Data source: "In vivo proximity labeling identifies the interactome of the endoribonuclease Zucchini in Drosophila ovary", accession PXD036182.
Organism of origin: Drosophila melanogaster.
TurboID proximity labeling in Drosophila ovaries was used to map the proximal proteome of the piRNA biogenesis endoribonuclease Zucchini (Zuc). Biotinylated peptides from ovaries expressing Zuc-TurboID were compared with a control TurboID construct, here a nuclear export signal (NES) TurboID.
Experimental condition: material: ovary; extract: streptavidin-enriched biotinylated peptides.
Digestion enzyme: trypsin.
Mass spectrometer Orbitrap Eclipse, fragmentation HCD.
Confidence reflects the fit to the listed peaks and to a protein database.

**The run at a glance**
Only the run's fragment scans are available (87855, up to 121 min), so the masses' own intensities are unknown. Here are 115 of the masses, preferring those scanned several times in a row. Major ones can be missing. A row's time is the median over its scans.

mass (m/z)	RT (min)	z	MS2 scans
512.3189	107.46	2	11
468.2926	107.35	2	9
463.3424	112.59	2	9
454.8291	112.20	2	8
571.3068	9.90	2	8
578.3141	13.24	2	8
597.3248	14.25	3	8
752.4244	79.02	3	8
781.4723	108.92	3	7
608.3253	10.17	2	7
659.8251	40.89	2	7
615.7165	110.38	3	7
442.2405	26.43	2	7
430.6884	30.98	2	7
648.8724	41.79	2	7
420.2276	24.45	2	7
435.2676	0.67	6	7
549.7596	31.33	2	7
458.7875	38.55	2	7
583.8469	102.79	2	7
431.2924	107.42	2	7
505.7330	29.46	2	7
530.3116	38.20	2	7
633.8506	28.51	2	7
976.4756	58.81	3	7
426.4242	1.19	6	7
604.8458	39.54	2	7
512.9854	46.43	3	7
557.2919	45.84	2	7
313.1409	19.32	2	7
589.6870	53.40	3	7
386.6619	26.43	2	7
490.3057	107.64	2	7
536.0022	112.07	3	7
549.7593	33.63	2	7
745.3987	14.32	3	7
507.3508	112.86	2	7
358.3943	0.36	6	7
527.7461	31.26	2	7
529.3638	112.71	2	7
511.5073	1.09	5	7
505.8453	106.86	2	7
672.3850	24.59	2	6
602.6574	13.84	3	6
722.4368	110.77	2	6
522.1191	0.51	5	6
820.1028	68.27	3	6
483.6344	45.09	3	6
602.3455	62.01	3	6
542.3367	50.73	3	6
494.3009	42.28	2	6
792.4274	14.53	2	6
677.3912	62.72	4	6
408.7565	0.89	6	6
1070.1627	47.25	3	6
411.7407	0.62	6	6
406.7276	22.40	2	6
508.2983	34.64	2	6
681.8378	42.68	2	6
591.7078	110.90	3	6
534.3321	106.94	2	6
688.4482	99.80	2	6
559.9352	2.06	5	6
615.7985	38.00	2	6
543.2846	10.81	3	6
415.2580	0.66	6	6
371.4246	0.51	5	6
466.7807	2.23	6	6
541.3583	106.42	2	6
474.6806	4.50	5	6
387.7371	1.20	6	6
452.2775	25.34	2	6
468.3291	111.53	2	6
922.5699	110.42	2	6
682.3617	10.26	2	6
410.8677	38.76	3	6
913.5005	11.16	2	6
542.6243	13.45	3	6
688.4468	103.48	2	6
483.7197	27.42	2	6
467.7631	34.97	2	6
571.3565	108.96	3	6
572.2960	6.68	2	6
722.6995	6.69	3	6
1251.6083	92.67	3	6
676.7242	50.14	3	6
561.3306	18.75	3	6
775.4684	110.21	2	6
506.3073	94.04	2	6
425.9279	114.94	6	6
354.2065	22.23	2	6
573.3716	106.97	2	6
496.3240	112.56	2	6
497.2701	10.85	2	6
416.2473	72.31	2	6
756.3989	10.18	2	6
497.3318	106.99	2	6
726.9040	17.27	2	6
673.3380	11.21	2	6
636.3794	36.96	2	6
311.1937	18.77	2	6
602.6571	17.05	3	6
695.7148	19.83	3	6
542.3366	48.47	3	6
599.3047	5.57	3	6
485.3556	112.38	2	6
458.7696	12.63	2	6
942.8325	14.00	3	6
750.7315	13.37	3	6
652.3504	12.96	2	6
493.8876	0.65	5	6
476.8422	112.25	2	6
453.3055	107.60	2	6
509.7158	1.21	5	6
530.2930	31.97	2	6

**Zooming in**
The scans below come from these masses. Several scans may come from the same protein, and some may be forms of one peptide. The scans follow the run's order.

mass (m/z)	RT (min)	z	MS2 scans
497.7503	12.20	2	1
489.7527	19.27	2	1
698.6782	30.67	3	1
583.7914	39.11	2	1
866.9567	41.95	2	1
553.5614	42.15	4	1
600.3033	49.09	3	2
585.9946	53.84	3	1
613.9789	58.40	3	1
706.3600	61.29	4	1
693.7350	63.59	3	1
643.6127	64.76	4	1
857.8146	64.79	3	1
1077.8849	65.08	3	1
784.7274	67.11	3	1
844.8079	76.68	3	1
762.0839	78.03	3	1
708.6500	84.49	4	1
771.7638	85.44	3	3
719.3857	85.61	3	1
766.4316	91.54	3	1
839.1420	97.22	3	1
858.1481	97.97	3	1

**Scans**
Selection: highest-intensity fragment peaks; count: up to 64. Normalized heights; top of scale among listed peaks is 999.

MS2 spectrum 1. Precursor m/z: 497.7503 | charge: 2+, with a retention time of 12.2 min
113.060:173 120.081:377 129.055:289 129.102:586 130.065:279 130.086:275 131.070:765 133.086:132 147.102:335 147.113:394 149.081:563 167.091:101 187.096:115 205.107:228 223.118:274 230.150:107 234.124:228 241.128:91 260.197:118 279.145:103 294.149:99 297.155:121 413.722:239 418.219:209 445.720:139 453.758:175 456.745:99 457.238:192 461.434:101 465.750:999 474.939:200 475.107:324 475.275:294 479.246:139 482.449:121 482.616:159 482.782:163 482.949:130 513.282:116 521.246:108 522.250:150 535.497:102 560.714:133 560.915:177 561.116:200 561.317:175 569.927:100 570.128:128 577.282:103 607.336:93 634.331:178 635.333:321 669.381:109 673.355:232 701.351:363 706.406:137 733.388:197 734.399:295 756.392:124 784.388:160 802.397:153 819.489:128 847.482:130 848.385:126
Plausible peptides:
  NFRPWM[+15.9949]K	0.98
Explained peaks: 147.113: y1; 294.149: y2; 577.282: y4; 733.388: y5; 418.219: b3; 701.351: b5; 848.385: b6; 129.102: y1-H2O; 130.086: y1-NH3; 230.150: y2-CH4SO; 513.282: y4-CH4SO; 669.381: y5-CH4SO; 784.388: b6-CH4SO; 234.124: a2; 673.355: a5; 465.750: precursor-CH4SO²⁺; 120.081: imm. F

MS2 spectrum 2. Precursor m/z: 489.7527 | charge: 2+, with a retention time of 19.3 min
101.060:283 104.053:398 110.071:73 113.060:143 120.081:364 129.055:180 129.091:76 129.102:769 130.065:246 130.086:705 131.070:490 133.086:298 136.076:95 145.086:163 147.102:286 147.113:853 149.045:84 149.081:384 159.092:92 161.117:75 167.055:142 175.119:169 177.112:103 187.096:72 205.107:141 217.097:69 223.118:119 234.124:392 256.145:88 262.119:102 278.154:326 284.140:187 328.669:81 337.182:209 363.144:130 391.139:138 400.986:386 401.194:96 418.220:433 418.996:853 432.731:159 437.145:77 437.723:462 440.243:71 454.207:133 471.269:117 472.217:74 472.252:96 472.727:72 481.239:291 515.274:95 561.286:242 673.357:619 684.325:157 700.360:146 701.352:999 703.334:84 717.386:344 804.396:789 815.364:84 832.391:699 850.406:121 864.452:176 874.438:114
Relative to scan 1, this peptide measures about 16.00 Da lighter. Shared peaks include scan 1's b3, b5 and y1. Shifted by that mass: scan 1's b6 to 832.391, y2 to 278.154, y4 to 561.286, y5 to 717.386.
Plausible peptides:
  NFRPWMK	0.99
Explained peaks: 147.113: y1; 278.154: y2; 561.286: y4; 717.386: y5; 864.452: y6; 432.731: y6²⁺; 262.119: b2; 418.220: b3; 515.274: b4; 701.352: b5; 832.391: b6; 129.102: y1-H2O; 130.086: y1-NH3; 700.360: y5-NH3; 401.194: b3-NH3; 684.325: b5-NH3; 815.364: b6-NH3; 234.124: a2; 673.357: a5; 804.396: a6; 481.239: precursor-NH3²⁺; 256.145: internal PW-CO; 284.140: internal PW; 440.243: internal RPW; 104.053: imm. M; 120.081: imm. F; 159.092: imm. W

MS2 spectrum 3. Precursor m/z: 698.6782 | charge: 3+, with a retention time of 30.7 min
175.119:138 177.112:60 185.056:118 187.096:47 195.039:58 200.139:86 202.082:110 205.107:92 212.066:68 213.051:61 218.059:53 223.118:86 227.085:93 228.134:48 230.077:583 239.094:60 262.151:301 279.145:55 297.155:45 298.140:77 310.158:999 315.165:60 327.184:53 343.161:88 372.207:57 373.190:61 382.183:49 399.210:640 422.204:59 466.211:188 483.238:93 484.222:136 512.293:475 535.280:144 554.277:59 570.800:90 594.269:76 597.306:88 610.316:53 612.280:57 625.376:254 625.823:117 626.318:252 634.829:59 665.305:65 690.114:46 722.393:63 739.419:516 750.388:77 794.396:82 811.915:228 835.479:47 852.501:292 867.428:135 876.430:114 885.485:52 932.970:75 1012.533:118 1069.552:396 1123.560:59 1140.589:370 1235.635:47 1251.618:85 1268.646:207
Plausible peptides:
  DNLEK[+226.0776]QAGC[+57.0215]LNLIHSR	0.90
Explained peaks: 175.119: y1; 262.151: y2; 399.210: y3; 512.293: y4; 625.376: y5; 739.419: y6; 852.501: y7; 1012.533: y8; 1069.552: y9; 535.280: y9²⁺; 1140.589: y10; 570.800: y10²⁺; 1268.646: y11; 634.829: y11²⁺; 811.915: y12²⁺; 876.430: y13²⁺; 932.970: y14²⁺; 230.077: b2; 343.161: b3; 382.183: y3-NH3; 722.393: y6-NH3; 835.479: y7-NH3; 1123.560: y10-NH3; 1251.618: y11-NH3; 625.823: y11-H2O²⁺; 626.318: y11-NH3²⁺; 867.428: y13-H2O²⁺; 212.066: b2-H2O; 213.051: b2-NH3; 202.082: a2; 315.165: a3; 200.139: internal NL-CO; 218.059: internal GC[+57.0215]; 228.134: internal NL; 466.211: internal EK[+226.0776]-H2O; 483.238: internal K[+226.0776]Q; 484.222: internal EK[+226.0776]; 554.277: internal K[+226.0776]QA; 594.269: internal EK[+226.0776]Q-H2O; 597.306: internal LEK[+226.0776]; 612.280: internal EK[+226.0776]Q

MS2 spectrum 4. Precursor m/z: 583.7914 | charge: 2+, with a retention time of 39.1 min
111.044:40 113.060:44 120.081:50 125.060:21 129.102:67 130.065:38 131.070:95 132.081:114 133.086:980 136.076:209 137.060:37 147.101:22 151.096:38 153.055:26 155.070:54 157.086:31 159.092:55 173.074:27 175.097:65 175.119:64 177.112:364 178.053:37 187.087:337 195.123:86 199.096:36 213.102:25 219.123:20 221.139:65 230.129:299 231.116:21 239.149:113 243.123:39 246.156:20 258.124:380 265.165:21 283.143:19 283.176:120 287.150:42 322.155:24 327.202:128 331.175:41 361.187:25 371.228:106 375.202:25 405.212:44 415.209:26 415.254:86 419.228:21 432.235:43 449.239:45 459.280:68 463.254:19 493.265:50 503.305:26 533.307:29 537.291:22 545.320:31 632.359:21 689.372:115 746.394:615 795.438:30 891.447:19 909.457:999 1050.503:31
Plausible peptides:
  AWYGGSLWAR	0.99
Explained peaks: 175.119: y1; 246.156: y2; 432.235: y3; 545.320: y4; 689.372: y6; 746.394: y7; 909.457: y8; 258.124: b2; 415.209: y3-NH3; 891.447: y8-H2O; 230.129: a2; 136.076: imm. Y; 159.092: imm. W

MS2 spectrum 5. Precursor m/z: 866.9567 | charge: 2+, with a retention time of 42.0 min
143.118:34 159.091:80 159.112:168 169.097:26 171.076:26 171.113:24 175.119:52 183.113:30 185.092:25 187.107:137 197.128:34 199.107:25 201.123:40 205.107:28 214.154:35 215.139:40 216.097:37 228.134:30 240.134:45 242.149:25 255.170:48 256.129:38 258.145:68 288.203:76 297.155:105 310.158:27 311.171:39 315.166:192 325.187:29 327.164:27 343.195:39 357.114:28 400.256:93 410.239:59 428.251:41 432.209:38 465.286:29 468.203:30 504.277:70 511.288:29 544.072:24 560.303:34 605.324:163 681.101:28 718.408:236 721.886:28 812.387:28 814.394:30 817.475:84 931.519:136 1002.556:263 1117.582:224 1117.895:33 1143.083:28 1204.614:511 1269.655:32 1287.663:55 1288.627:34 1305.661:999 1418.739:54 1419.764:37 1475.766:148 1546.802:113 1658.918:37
Plausible peptides:
  SVAGITSDANVLTSELR	0.99
Explained peaks: 175.119: y1; 288.203: y2; 504.277: y4; 605.324: y5; 718.408: y6; 817.475: y7; 931.519: y8; 1002.556: y9; 1117.582: y10; 1204.614: y11; 1305.661: y12; 1418.739: y13; 1475.766: y14; 1546.802: y15; 187.107: b2; 258.145: b3; 315.166: b4; 428.251: b5; 1288.627: y12-NH3; 169.097: b2-H2O; 240.134: b3-H2O; 297.155: b4-H2O; 410.239: b5-H2O; 511.288: b6-H2O; 159.112: a2; 400.256: a5; 143.118: internal VA-CO; 171.113: internal VA; 197.128: internal IT-H2O; 215.139: internal IT; 228.134: internal VAG; 242.149: internal AGI; 343.195: internal AGIT

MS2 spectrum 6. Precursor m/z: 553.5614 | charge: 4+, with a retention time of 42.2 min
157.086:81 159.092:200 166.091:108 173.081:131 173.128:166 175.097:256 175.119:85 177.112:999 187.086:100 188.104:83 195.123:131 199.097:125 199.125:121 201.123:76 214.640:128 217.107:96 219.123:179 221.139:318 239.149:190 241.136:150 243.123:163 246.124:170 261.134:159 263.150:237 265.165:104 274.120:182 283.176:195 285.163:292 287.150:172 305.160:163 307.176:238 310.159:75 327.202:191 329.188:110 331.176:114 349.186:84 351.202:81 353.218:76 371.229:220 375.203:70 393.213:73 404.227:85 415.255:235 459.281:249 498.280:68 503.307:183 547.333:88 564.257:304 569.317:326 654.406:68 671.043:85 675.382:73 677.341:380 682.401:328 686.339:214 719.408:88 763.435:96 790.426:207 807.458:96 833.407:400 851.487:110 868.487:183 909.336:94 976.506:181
Plausible peptides:
  VTSIADRLNVEFALIHKER	0.60
Explained peaks: 175.119: y1; 569.317: y4; 285.163: y4²⁺; 682.401: y5; 671.043: y17³⁺; 201.123: b2; 173.128: a2

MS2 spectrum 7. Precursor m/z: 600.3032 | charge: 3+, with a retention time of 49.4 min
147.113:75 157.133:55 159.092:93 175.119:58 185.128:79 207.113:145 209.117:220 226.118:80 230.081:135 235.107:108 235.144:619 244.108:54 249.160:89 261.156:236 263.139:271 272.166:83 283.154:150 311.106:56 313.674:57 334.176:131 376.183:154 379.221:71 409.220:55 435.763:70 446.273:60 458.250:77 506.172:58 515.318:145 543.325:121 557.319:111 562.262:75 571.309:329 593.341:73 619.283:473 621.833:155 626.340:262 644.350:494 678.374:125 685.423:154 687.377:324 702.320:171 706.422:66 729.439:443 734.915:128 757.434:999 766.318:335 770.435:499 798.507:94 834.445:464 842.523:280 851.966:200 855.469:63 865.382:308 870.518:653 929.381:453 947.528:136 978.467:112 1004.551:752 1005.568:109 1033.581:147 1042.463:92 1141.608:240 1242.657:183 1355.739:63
Plausible peptides:
  RPFGVSLLYM[+15.9949]GWDNK	0.99
Explained peaks: 147.113: y1; 261.156: y2; 376.183: y3; 562.262: y4; 619.283: y5; 766.318: y6; 929.381: y7; 1042.463: y8; 458.250: b4; 557.319: b5; 644.350: b6; 757.434: b7; 379.221: b7²⁺; 870.518: b8; 435.763: b8²⁺; 1033.581: b9; 702.320: y6-CH4SO; 865.382: y7-CH4SO; 978.467: y8-CH4SO; 626.340: b6-H2O; 313.674: b6-H2O²⁺; 729.439: a7; 842.523: a8; 506.172: internal M[+15.9949]GWD; 159.092: imm. W

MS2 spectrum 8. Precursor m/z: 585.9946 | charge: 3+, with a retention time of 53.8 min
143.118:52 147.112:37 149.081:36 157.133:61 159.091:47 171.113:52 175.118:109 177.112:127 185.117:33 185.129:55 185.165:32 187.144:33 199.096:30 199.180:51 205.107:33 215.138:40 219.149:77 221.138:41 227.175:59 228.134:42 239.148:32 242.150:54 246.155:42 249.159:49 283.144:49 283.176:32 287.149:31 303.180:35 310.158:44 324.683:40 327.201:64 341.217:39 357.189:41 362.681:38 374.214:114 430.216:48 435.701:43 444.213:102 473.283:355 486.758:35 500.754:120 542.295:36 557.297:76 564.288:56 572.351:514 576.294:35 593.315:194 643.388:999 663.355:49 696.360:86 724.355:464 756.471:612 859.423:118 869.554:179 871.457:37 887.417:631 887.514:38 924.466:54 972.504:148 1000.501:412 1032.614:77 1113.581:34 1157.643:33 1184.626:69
Plausible peptides:
  NRPPGAMYLLAVVQAR	0.99
Explained peaks: 175.118: y1; 246.155: y2; 374.214: y3; 473.283: y4; 572.351: y5; 643.388: y6; 756.471: y7; 869.554: y8; 1032.614: y9; 593.315: b6; 724.355: b7; 362.681: b7²⁺; 887.417: b8; 444.213: b8²⁺; 1000.501: b9; 500.754: b9²⁺; 1113.581: b10; 557.297: b10²⁺; 1184.626: b11; 357.189: y3-NH3; 576.294: b6-NH3; 435.701: b8-NH3²⁺; 696.360: a7; 859.423: a8; 972.504: a9; 143.118: internal AV-CO; 157.133: internal LA-CO; 171.113: internal AV; 185.129: internal LA; 199.180: internal LL-CO; 227.175: internal LL; 228.134: internal VQ; 327.201: internal VVQ

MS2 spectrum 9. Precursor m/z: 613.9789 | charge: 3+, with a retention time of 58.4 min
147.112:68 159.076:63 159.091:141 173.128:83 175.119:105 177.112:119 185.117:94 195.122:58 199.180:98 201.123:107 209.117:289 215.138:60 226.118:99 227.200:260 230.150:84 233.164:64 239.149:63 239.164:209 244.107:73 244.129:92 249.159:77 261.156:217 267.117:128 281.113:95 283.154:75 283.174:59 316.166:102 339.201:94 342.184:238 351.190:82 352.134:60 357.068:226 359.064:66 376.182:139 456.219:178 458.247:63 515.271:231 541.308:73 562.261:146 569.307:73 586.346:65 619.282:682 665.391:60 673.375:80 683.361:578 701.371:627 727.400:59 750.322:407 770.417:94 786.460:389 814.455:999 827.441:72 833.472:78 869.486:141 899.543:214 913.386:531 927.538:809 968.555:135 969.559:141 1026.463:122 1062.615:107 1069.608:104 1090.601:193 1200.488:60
Compared with scan 7, this peptide measures about 41.03 Da heavier. Recurring here: that scan's y1, y2, y3, y4 and y5.
Plausible peptides:
  [+57.0215]-RPFGVSLLYMGWDNK	0.70
Explained peaks: 147.112: y1; 261.156: y2; 376.182: y3; 562.261: y4; 619.282: y5; 750.322: y6; 913.386: y7; 1026.463: y8; 458.247: b3; 515.271: b4; 701.371: b6; 351.190: b6²⁺; 814.455: b7; 927.538: b8; 1090.601: b9; 244.129: y2-NH3; 683.361: b6-H2O; 342.184: b6-H2O²⁺; 673.375: a6; 786.460: a7; 899.543: a8; 173.128: internal SL-CO; 201.123: internal SL; 244.107: internal GW; 352.134: internal YMG; 159.091: imm. W

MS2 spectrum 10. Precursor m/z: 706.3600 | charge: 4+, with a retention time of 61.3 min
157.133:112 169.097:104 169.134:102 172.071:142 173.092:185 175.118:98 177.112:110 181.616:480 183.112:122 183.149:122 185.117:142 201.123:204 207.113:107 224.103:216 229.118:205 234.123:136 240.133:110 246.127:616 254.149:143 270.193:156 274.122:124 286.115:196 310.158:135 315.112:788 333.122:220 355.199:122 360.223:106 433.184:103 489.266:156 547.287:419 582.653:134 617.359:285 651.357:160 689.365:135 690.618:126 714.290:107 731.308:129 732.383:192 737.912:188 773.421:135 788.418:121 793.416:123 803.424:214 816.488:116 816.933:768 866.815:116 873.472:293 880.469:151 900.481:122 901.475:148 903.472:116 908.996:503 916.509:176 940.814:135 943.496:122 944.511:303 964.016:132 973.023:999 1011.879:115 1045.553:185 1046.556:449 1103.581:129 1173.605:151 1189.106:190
Plausible peptides:
  ATC[+57.0215]IGNNFGAAISMLKQELADKENVK	0.99
Explained peaks: 360.223: y3; 489.266: y4; 617.359: y5; 732.383: y6; 803.424: y7; 916.509: y8; 1045.553: y9; 1173.605: y10; 651.357: y11²⁺; 773.421: y13²⁺; 816.933: y14²⁺; 873.472: y15²⁺; 582.653: y15³⁺; 908.996: y16²⁺; 944.511: y17²⁺; 973.023: y18²⁺; 1046.556: y19²⁺; 1103.581: y20²⁺; 1189.106: y22²⁺; 173.092: b2; 333.122: b3; 731.308: b7; 900.481: y16-NH3²⁺; 964.016: y18-H2O²⁺; 315.112: b3-H2O; 714.290: b7-NH3; 172.071: internal GN; 183.112: internal IS-H2O; 201.123: internal IS; 246.127: internal C[+57.0215]I-CO; 274.122: internal C[+57.0215]I; 286.115: internal GNN; 433.184: internal GNNF

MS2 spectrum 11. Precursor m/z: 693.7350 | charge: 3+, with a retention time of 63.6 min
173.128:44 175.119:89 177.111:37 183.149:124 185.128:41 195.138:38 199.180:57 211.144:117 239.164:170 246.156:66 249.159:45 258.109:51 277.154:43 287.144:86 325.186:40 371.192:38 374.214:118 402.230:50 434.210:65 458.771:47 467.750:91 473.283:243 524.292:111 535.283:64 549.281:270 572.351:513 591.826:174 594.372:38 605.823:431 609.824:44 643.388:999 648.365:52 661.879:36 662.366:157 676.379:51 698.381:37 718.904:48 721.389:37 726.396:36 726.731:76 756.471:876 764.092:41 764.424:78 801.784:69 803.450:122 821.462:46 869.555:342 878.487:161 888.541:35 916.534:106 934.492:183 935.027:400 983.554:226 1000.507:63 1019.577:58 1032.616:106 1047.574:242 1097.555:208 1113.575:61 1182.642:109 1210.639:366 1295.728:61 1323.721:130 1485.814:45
Compared with scan 8, the neutral mass is about 323.22 Da heavier. The peaks in common include scan 8's y2, y3, y4, y5, y6, y7, y8 and y9. Shifted by that mass, divided by the ion's charge: scan 8's b6 to 916.534 (b9 here), b7 to 1047.574 (b10 here), b7²⁺ to 524.292 (b10²⁺ here), b8 to 1210.639 (b11 here), b8²⁺ to 605.823 (b11²⁺ here).
Plausible peptides:
  LPLNRPPGAMYLLAVVQAR	0.99
Explained peaks: 175.119: y1; 246.156: y2; 374.214: y3; 473.283: y4; 572.351: y5; 643.388: y6; 756.471: y7; 869.555: y8; 1032.616: y9; 1485.814: y14; 821.462: y15²⁺; 878.487: y16²⁺; 935.027: y17²⁺; 983.554: y18²⁺; 211.144: b2; 594.372: b5; 916.534: b9; 458.771: b9²⁺; 1047.574: b10; 524.292: b10²⁺; 1210.639: b11; 605.823: b11²⁺; 1323.721: b12; 662.366: b12²⁺; 718.904: b13²⁺; 183.149: a2; 888.541: a9; 1019.577: a10; 1182.642: a11; 1295.728: a12; 185.128: internal LA; 249.159: internal YL-CO; 277.154: internal YL; 325.186: internal PLN

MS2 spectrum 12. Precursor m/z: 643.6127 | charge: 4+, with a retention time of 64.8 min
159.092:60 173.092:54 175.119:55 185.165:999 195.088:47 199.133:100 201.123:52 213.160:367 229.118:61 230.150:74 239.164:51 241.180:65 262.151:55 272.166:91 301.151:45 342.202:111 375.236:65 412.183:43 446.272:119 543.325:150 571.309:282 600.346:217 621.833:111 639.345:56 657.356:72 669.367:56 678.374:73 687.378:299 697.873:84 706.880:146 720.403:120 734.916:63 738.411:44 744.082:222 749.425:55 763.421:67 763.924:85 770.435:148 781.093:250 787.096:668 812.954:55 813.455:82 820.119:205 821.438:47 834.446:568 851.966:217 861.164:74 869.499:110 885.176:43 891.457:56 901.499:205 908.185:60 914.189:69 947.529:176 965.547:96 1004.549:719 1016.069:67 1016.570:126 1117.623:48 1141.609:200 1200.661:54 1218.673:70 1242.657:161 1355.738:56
Plausible peptides:
  LVEAGATKVYAILTHGIFSGPAISR	0.99
Explained peaks: 175.119: y1; 262.151: y2; 375.236: y3; 446.272: y4; 543.325: y5; 272.166: y5²⁺; 600.346: y6; 687.378: y7; 834.446: y8; 947.529: y9; 1004.549: y10; 1141.609: y11; 571.309: y11²⁺; 1242.657: y12; 621.833: y12²⁺; 1355.738: y13; 678.374: y13²⁺; 734.916: y14²⁺; 851.966: y16²⁺; 901.499: y17²⁺; 965.547: y18²⁺; 1016.069: y19²⁺; 720.403: y21³⁺; 744.082: y22³⁺; 787.096: y23³⁺; 820.119: y24³⁺; 213.160: b2; 342.202: b3; 770.435: b8; 869.499: b9; 812.954: b16²⁺; 669.367: y7-H2O; 185.165: a2; 173.092: internal AT; 195.088: internal HG; 201.123: internal IS; 229.118: internal VE; 230.150: internal TK; 301.151: internal AGAT; 813.455: b16²⁺ 13C; 1016.570: y19²⁺ 13C

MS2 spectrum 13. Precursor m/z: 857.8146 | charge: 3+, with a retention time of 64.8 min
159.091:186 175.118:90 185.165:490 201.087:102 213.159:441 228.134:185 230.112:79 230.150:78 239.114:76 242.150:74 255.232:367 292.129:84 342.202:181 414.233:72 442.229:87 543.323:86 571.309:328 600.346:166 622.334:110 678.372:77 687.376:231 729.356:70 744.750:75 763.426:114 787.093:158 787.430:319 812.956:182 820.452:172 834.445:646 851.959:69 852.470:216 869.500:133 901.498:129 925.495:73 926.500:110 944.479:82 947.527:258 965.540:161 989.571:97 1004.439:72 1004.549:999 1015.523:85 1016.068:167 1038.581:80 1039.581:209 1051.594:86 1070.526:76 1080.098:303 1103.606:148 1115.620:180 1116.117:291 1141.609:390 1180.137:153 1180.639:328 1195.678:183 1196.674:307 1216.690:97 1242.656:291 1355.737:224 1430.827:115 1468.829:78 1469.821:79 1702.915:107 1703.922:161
Same neutral mass as scan 12, at another charge and at about the same time. The peaks in common include scan 12's y12, y13, y13²⁺, y16²⁺, y17²⁺, y18²⁺, y19²⁺ and y23³⁺.
Plausible peptides:
  LVEAGATKVYAILTHGIFSGPAISR	0.99
Explained peaks: 175.118: y1; 543.323: y5; 600.346: y6; 687.376: y7; 834.445: y8; 947.527: y9; 1004.549: y10; 1141.609: y11; 571.309: y11²⁺; 1242.656: y12; 1355.737: y13; 678.372: y13²⁺; 1468.829: y14; 1702.915: y16; 851.959: y16²⁺; 901.498: y17²⁺; 965.540: y18²⁺; 1016.068: y19²⁺; 1051.594: y20²⁺; 1080.098: y21²⁺; 1115.620: y22²⁺; 1180.137: y23²⁺; 787.093: y23³⁺; 213.159: b2; 342.202: b3; 869.500: b9; 1103.606: b11; 1216.690: b12; 1430.827: b14; 812.956: b16²⁺; 185.165: a2; 201.087: internal EA; 230.112: internal GAT; 230.150: internal TK; 239.114: internal TH; 292.129: internal FSG; 787.430: y23³⁺ 13C; 1116.117: y22²⁺ 13C; 1180.639: y23²⁺ 13C; 1469.821: y14 13C; 1703.922: y16 13C

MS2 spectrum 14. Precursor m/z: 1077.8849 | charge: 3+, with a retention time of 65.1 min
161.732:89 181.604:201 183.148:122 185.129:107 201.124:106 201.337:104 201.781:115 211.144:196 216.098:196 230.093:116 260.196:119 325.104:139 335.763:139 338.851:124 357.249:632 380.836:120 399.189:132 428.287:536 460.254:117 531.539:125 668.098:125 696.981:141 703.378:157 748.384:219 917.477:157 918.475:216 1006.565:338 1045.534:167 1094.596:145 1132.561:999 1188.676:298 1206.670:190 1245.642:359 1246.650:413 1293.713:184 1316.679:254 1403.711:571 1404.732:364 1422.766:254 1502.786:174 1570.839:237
Plausible peptides:
  NTLSVLHQLSLSEFC[+57.0215]VSAISQTEC[+57.0215]VAPLK	0.99
Explained peaks: 260.196: y2; 357.249: y3; 428.287: y4; 917.477: y8; 1045.534: y9; 1132.561: y10; 1245.642: y11; 1316.679: y12; 1403.711: y13; 1502.786: y14; 216.098: b2; 1006.565: b9; 1206.670: b11; 1293.713: b12; 1422.766: b13; 399.189: b4-NH3; 1188.676: b11-H2O; 1404.732: b13-H2O; 183.148: internal PL-CO; 185.129: internal AI; 201.124: internal LS; 211.144: internal PL; 1246.650: y11 13C

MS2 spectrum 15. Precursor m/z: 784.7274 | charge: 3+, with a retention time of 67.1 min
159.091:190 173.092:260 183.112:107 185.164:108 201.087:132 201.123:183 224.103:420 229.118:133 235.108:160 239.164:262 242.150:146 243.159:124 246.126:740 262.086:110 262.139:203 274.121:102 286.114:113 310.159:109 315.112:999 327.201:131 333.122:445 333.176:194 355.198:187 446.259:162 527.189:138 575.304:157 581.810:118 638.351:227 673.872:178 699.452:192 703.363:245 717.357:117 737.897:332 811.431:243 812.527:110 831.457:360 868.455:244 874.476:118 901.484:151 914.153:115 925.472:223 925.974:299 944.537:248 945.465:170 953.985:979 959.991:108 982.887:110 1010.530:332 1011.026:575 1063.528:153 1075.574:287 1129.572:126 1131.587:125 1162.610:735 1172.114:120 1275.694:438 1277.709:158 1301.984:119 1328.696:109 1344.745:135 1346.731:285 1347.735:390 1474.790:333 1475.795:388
Against scan 10, the neutral mass is about 470.25 Da lighter. Recurring here: scan 10's b2 and b3. Shifted by that mass: scan 10's y6 to 262.139 (y2 here), y7 to 333.176 (y3 here), y8 to 446.259 (y4 here), y9 to 575.304 (y5 here), y10 to 703.363 (y6 here).
Plausible peptides:
  ATC[+57.0215]IGNNFGAAISMLKQELADK	0.99
Explained peaks: 262.139: y2; 333.176: y3; 446.259: y4; 575.304: y5; 703.363: y6; 831.457: y7; 944.537: y8; 1075.574: y9; 1162.610: y10; 581.810: y10²⁺; 1275.694: y11; 638.351: y11²⁺; 1346.731: y12; 673.872: y12²⁺; 1474.790: y14; 737.897: y14²⁺; 811.431: y15²⁺; 868.455: y16²⁺; 925.472: y17²⁺; 953.985: y18²⁺; 1010.530: y19²⁺; 173.092: b2; 333.122: b3; 315.112: b3-H2O; 183.112: internal IS-H2O; 201.123: internal IS; 246.126: internal C[+57.0215]I-CO; 262.086: internal TC[+57.0215]; 274.121: internal C[+57.0215]I; 286.114: internal GNN; 925.974: y17²⁺ 13C; 1011.026: y19²⁺ 13C; 1347.735: y12 13C; 1475.795: y14 13C

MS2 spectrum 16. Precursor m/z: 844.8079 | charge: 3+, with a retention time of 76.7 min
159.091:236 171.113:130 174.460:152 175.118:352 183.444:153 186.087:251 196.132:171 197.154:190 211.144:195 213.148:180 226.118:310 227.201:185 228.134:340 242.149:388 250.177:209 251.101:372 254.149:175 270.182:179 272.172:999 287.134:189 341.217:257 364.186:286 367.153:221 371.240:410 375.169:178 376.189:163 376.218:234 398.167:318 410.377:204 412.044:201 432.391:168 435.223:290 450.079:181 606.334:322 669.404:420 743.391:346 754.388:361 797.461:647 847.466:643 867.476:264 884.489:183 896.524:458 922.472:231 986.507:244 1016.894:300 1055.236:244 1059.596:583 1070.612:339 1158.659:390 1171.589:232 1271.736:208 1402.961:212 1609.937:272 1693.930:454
Plausible peptides:
  SYLALGGIM[+15.9949]PQILVYVQGQLVPR with an M+1 precursor	0.99
Explained peaks: 175.118: y1; 272.172: y2; 371.240: y3; 669.404: y6; 797.461: y7; 896.524: y8; 1059.596: y9; 1158.659: y10; 1271.736: y11; 1609.937: y14; 251.101: b2; 364.186: b3; 435.223: b4; 922.472: b9; 228.134: internal LGG; 242.149: internal ALG; 341.217: internal QLV; 375.169: internal GGIM[+15.9949]

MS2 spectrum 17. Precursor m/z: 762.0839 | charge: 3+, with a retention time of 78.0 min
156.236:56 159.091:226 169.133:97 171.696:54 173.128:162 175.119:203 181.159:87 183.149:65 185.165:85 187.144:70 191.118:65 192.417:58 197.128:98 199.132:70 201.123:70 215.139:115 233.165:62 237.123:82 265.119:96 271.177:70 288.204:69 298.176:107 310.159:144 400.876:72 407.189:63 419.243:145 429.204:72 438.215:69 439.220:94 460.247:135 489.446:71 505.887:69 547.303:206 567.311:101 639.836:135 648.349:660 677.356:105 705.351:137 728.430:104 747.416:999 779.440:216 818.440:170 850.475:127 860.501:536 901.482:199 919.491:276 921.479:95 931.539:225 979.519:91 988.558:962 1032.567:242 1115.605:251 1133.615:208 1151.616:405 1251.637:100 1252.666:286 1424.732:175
Plausible peptides:
  KVNSEFLTLTYGALVTQMLR	0.99
Explained peaks: 175.119: y1; 288.204: y2; 419.243: y3; 547.303: y4; 648.349: y5; 747.416: y6; 860.501: y7; 931.539: y8; 988.558: y9; 1151.616: y10; 1252.666: y11; 705.351: b6; 818.440: b7; 919.491: b8; 460.247: b8²⁺; 1032.567: b9; 1133.615: b10; 567.311: b10²⁺; 677.356: b12²⁺; 1424.732: b13; 271.177: y2-NH3; 901.482: b8-H2O; 1115.605: b10-H2O; 639.836: b11-H2O²⁺; 173.128: internal VT-CO; 187.144: internal LT-CO; 197.128: internal LT-H2O; 201.123: internal VT; 215.139: internal LT; 237.123: internal TY-CO; 265.119: internal TY

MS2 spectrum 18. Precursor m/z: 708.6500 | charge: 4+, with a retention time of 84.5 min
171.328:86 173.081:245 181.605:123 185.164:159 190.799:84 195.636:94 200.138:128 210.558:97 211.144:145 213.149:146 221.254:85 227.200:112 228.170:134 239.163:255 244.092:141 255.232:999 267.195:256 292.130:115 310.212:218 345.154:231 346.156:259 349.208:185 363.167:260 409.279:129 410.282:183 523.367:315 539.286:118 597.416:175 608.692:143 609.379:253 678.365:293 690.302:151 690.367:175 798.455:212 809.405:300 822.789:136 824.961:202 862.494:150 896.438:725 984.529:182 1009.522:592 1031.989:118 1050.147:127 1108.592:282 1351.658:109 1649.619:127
Plausible peptides:
  ENVKLTLADAKDLAIKVLSMTLDTTK	0.90
Explained peaks: 349.208: y3; 678.365: y6; 809.405: y7; 896.438: y8; 1009.522: y9; 1108.592: y10; 824.961: y15²⁺; 244.092: b2; 984.529: b9; 798.455: b15²⁺; 862.494: b16²⁺

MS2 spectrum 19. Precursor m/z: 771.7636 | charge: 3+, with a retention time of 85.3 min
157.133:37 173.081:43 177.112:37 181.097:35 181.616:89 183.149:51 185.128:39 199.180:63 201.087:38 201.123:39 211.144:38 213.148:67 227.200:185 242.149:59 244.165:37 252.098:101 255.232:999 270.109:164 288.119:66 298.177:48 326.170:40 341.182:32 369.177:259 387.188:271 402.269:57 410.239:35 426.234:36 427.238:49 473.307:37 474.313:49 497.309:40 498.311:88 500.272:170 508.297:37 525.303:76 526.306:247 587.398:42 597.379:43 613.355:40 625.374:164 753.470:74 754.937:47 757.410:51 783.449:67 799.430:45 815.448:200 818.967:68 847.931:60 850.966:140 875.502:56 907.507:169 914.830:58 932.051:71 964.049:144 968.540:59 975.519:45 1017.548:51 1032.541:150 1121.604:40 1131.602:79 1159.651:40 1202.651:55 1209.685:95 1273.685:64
Plausible peptides:
  [+42.0106]-ASSVILAGLSVAAVGFAGKHLM[+15.9949]R	0.99
Explained peaks: 757.410: y6; 975.519: y8; 1032.541: y9; 1131.602: y10; 1202.651: y11; 1273.685: y12; 815.448: y16²⁺; 850.966: y17²⁺; 907.507: y18²⁺; 964.049: y19²⁺; 201.087: b2; 288.119: b3; 387.188: b4; 500.272: b5; 613.355: b6; 508.297: y4-CH4SO; 968.540: y9-CH4SO; 1209.685: y12-CH4SO; 783.449: y16-CH4SO²⁺; 818.967: y17-CH4SO²⁺; 932.051: y19-CH4SO²⁺; 270.109: b3-H2O; 369.177: b4-H2O; 242.149: internal LAG

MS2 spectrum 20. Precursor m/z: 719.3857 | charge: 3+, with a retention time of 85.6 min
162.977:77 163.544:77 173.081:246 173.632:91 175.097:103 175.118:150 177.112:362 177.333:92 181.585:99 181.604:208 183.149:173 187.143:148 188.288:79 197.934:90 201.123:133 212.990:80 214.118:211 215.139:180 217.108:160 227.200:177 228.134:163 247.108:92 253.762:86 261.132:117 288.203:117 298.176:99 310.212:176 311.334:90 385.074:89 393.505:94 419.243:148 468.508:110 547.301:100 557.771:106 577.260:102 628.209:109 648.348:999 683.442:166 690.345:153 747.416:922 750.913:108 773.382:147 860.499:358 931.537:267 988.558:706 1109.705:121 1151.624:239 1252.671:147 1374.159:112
Against scan 17, the neutral mass is about 128.09 Da lighter. The peaks in common include that scan's y4, y5, y6, y7, y8, y9, y10 and y11. Shifted by that mass: scan 17's b6 to 577.260 (b5 here), b7 to 690.345 (b6 here).
Plausible peptides:
  VNSEFLTLTYGALVTQMLR	0.99
Explained peaks: 175.118: y1; 288.203: y2; 419.243: y3; 547.301: y4; 648.348: y5; 747.416: y6; 860.499: y7; 931.537: y8; 988.558: y9; 1151.624: y10; 1252.671: y11; 214.118: b2; 577.260: b5; 690.345: b6; 773.382: b7-H2O; 187.143: internal LT-CO; 201.123: internal VT; 215.139: internal LT

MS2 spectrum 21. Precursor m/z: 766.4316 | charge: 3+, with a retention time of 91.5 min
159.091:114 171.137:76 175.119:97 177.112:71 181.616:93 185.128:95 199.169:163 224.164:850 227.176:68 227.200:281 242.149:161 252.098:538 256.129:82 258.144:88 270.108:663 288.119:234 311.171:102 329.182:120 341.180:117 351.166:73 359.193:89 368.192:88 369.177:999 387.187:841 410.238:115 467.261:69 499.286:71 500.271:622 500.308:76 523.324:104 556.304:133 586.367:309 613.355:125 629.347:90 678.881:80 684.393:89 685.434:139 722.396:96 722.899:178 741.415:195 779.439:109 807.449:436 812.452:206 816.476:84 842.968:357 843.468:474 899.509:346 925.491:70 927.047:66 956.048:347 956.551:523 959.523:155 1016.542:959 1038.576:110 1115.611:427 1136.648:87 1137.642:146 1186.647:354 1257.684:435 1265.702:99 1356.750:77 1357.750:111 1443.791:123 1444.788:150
Against scan 19, this peptide measures about 16.00 Da lighter. The peaks in common include scan 19's b3, b4, b5 and b6. Moved by the same mass: scan 19's y8 to 959.523, y9 to 1016.542, y10 to 1115.611, y11 to 1186.647, y12 to 1257.684.
Plausible peptides:
  [+42.0106]-ASSVILAGLSVAAVGFAGKHLMR	0.99
Explained peaks: 175.119: y1; 556.304: y4; 812.452: y7; 959.523: y8; 1016.542: y9; 1115.611: y10; 1186.647: y11; 1257.684: y12; 629.347: y12²⁺; 1356.750: y13; 678.881: y13²⁺; 1443.791: y14; 722.396: y14²⁺; 807.449: y16²⁺; 842.968: y17²⁺; 899.509: y18²⁺; 956.048: y19²⁺; 288.119: b3; 387.187: b4; 500.271: b5; 613.355: b6; 684.393: b7; 741.415: b8; 270.108: b3-H2O; 369.177: b4-H2O; 359.193: a4; 185.128: internal LA; 227.176: internal IL; 242.149: internal LAG; 258.144: internal GLS; 329.182: internal AGLS; 843.468: y17²⁺ 13C; 956.551: y19²⁺ 13C; 1357.750: y13 13C; 1444.788: y14 13C

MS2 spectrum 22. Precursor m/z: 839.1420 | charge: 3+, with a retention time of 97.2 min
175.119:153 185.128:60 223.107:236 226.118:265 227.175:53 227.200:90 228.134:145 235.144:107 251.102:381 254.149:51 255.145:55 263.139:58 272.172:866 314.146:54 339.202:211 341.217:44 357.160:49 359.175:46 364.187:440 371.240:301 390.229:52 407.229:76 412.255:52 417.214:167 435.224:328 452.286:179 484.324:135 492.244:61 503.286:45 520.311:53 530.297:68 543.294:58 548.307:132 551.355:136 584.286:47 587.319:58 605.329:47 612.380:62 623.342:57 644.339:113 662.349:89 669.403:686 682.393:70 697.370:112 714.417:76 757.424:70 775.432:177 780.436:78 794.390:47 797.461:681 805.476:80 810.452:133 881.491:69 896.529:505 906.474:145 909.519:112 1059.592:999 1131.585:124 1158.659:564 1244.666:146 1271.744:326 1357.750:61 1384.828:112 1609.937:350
Plausible peptides:
  SYLALGGIMPQILVYVQGQLVPR	0.99
Explained peaks: 175.119: y1; 272.172: y2; 371.240: y3; 484.324: y4; 612.380: y5; 669.403: y6; 797.461: y7; 896.529: y8; 1059.592: y9; 530.297: y9²⁺; 1158.659: y10; 1271.744: y11; 1384.828: y12; 1609.937: y14; 805.476: y14²⁺; 251.102: b2; 364.187: b3; 435.224: b4; 548.307: b5; 605.329: b6; 662.349: b7; 775.432: b8; 906.474: b9; 1131.585: b11; 1244.666: b12; 1357.750: b13; 255.145: y2-NH3; 780.436: y7-NH3; 417.214: b4-H2O; 587.319: b6-H2O; 644.339: b7-H2O; 757.424: b8-H2O; 223.107: a2; 407.229: a4; 520.311: a5; 185.128: internal LA; 226.118: internal PQ; 227.175: internal IL; 228.134: internal VQ; 235.144: internal VY-CO; 263.139: internal VY; 314.146: internal QGQ; 339.202: internal PQI; 341.217: internal QLV; 357.160: internal MPQ; 359.175: internal GGIM; 452.286: internal PQIL; 551.355: internal PQILV; 714.417: internal PQILVY

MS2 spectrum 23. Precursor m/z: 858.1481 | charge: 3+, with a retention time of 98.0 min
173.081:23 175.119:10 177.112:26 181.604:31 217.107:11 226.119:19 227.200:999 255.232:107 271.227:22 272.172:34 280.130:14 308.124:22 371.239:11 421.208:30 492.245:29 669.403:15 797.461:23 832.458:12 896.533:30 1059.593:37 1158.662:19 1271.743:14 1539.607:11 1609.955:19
Relative to scan 22, this peptide measures about 57.02 Da heavier. Shared peaks include that scan's y3, y6, y7, y8, y9, y10, y11 and y14. Moved by the same mass: that scan's b2 to 308.124, b3 to 421.208, b4 to 492.245, b8 to 832.458.
Plausible peptides:
  [+57.0215]-SYLALGGIMPQILVYVQGQLVPR	0.70
Explained peaks: 175.119: y1; 272.172: y2; 371.239: y3; 669.403: y6; 797.461: y7; 896.533: y8; 1059.593: y9; 1158.662: y10; 1271.743: y11; 1609.955: y14; 308.124: b2; 421.208: b3; 492.245: b4; 832.458: b8; 280.130: a2

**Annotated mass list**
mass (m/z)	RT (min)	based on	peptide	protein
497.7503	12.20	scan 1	NFRPWM[+15.9949]K	yps
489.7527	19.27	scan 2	NFRPWMK	yps
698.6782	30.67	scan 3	DNLEK[+226.0776]QAGC[+57.0215]LNLIHSR	Prps
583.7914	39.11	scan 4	AWYGGSLWAR	fs(1)N
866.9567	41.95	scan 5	SVAGITSDANVLTSELR	Prosalpha3
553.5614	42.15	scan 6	VTSIADRLNVEFALIHKER (uncertain)	Prps, if the peptide is right
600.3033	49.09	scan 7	RPFGVSLLYM[+15.9949]GWDNK	Prosalpha3
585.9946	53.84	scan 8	NRPPGAMYLLAVVQAR	fs(1)N
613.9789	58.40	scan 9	[+57.0215]-RPFGVSLLYMGWDNK (uncertain)	Prosalpha3, if the peptide is right
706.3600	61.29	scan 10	ATC[+57.0215]IGNNFGAAISMLKQELADKENVK	Prosalpha3
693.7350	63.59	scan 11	LPLNRPPGAMYLLAVVQAR	fs(1)N
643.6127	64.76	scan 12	LVEAGATKVYAILTHGIFSGPAISR	Prps
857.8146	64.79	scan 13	LVEAGATKVYAILTHGIFSGPAISR	Prps
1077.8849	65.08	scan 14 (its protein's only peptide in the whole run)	NTLSVLHQLSLSEFC[+57.0215]VSAISQTEC[+57.0215]VAPLK	Rme-8 (rests on one peptide)
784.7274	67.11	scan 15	ATC[+57.0215]IGNNFGAAISMLKQELADK	Prosalpha3
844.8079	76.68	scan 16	SYLALGGIM[+15.9949]PQILVYVQGQLVPR with an M+1 precursor	fs(1)N
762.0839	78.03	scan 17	KVNSEFLTLTYGALVTQMLR	Bet3
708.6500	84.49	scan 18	ENVKLTLADAKDLAIKVLSMTLDTTK	Prosalpha3
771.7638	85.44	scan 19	[+42.0106]-ASSVILAGLSVAAVGFAGKHLM[+15.9949]R	Tim14
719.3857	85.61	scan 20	VNSEFLTLTYGALVTQMLR	Bet3
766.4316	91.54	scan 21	[+42.0106]-ASSVILAGLSVAAVGFAGKHLMR	Tim14
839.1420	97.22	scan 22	SYLALGGIMPQILVYVQGQLVPR	fs(1)N
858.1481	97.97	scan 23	[+57.0215]-SYLALGGIMPQILVYVQGQLVPR (uncertain)	fs(1)N, if the peptide is right

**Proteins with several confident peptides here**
- Scans 3, 12 and 13: 2 peptides of ribose-phosphate diphosphokinase (Prps, Q9VT33). These scans cover residues 32-47 and 306-330 of its 388 residues. Scan 6 may belong here too.
- Scans 4, 8, 11, 16 and 22: 4 peptides of EG:8D8.1 protein (fs(1)N, O76904). These scans cover residues 379-401, 1548-1557 and 2080-2098 of its 2118 residues. Scan 23 may belong here too.
- Scans 5, 7, 10, 15 and 18: 5 peptides of Proteasome subunit alpha type-4 (Prosalpha3, P18053). These scans cover residues 75-91, 128-142 and 161-208 of its 264 residues. Scan 9 may belong here too.
- Scans 17 and 20: 2 peptides of Trafficking protein particle complex subunit (Bet3, Q9VSY8). These scans cover residues 12-31 of its 178 residues.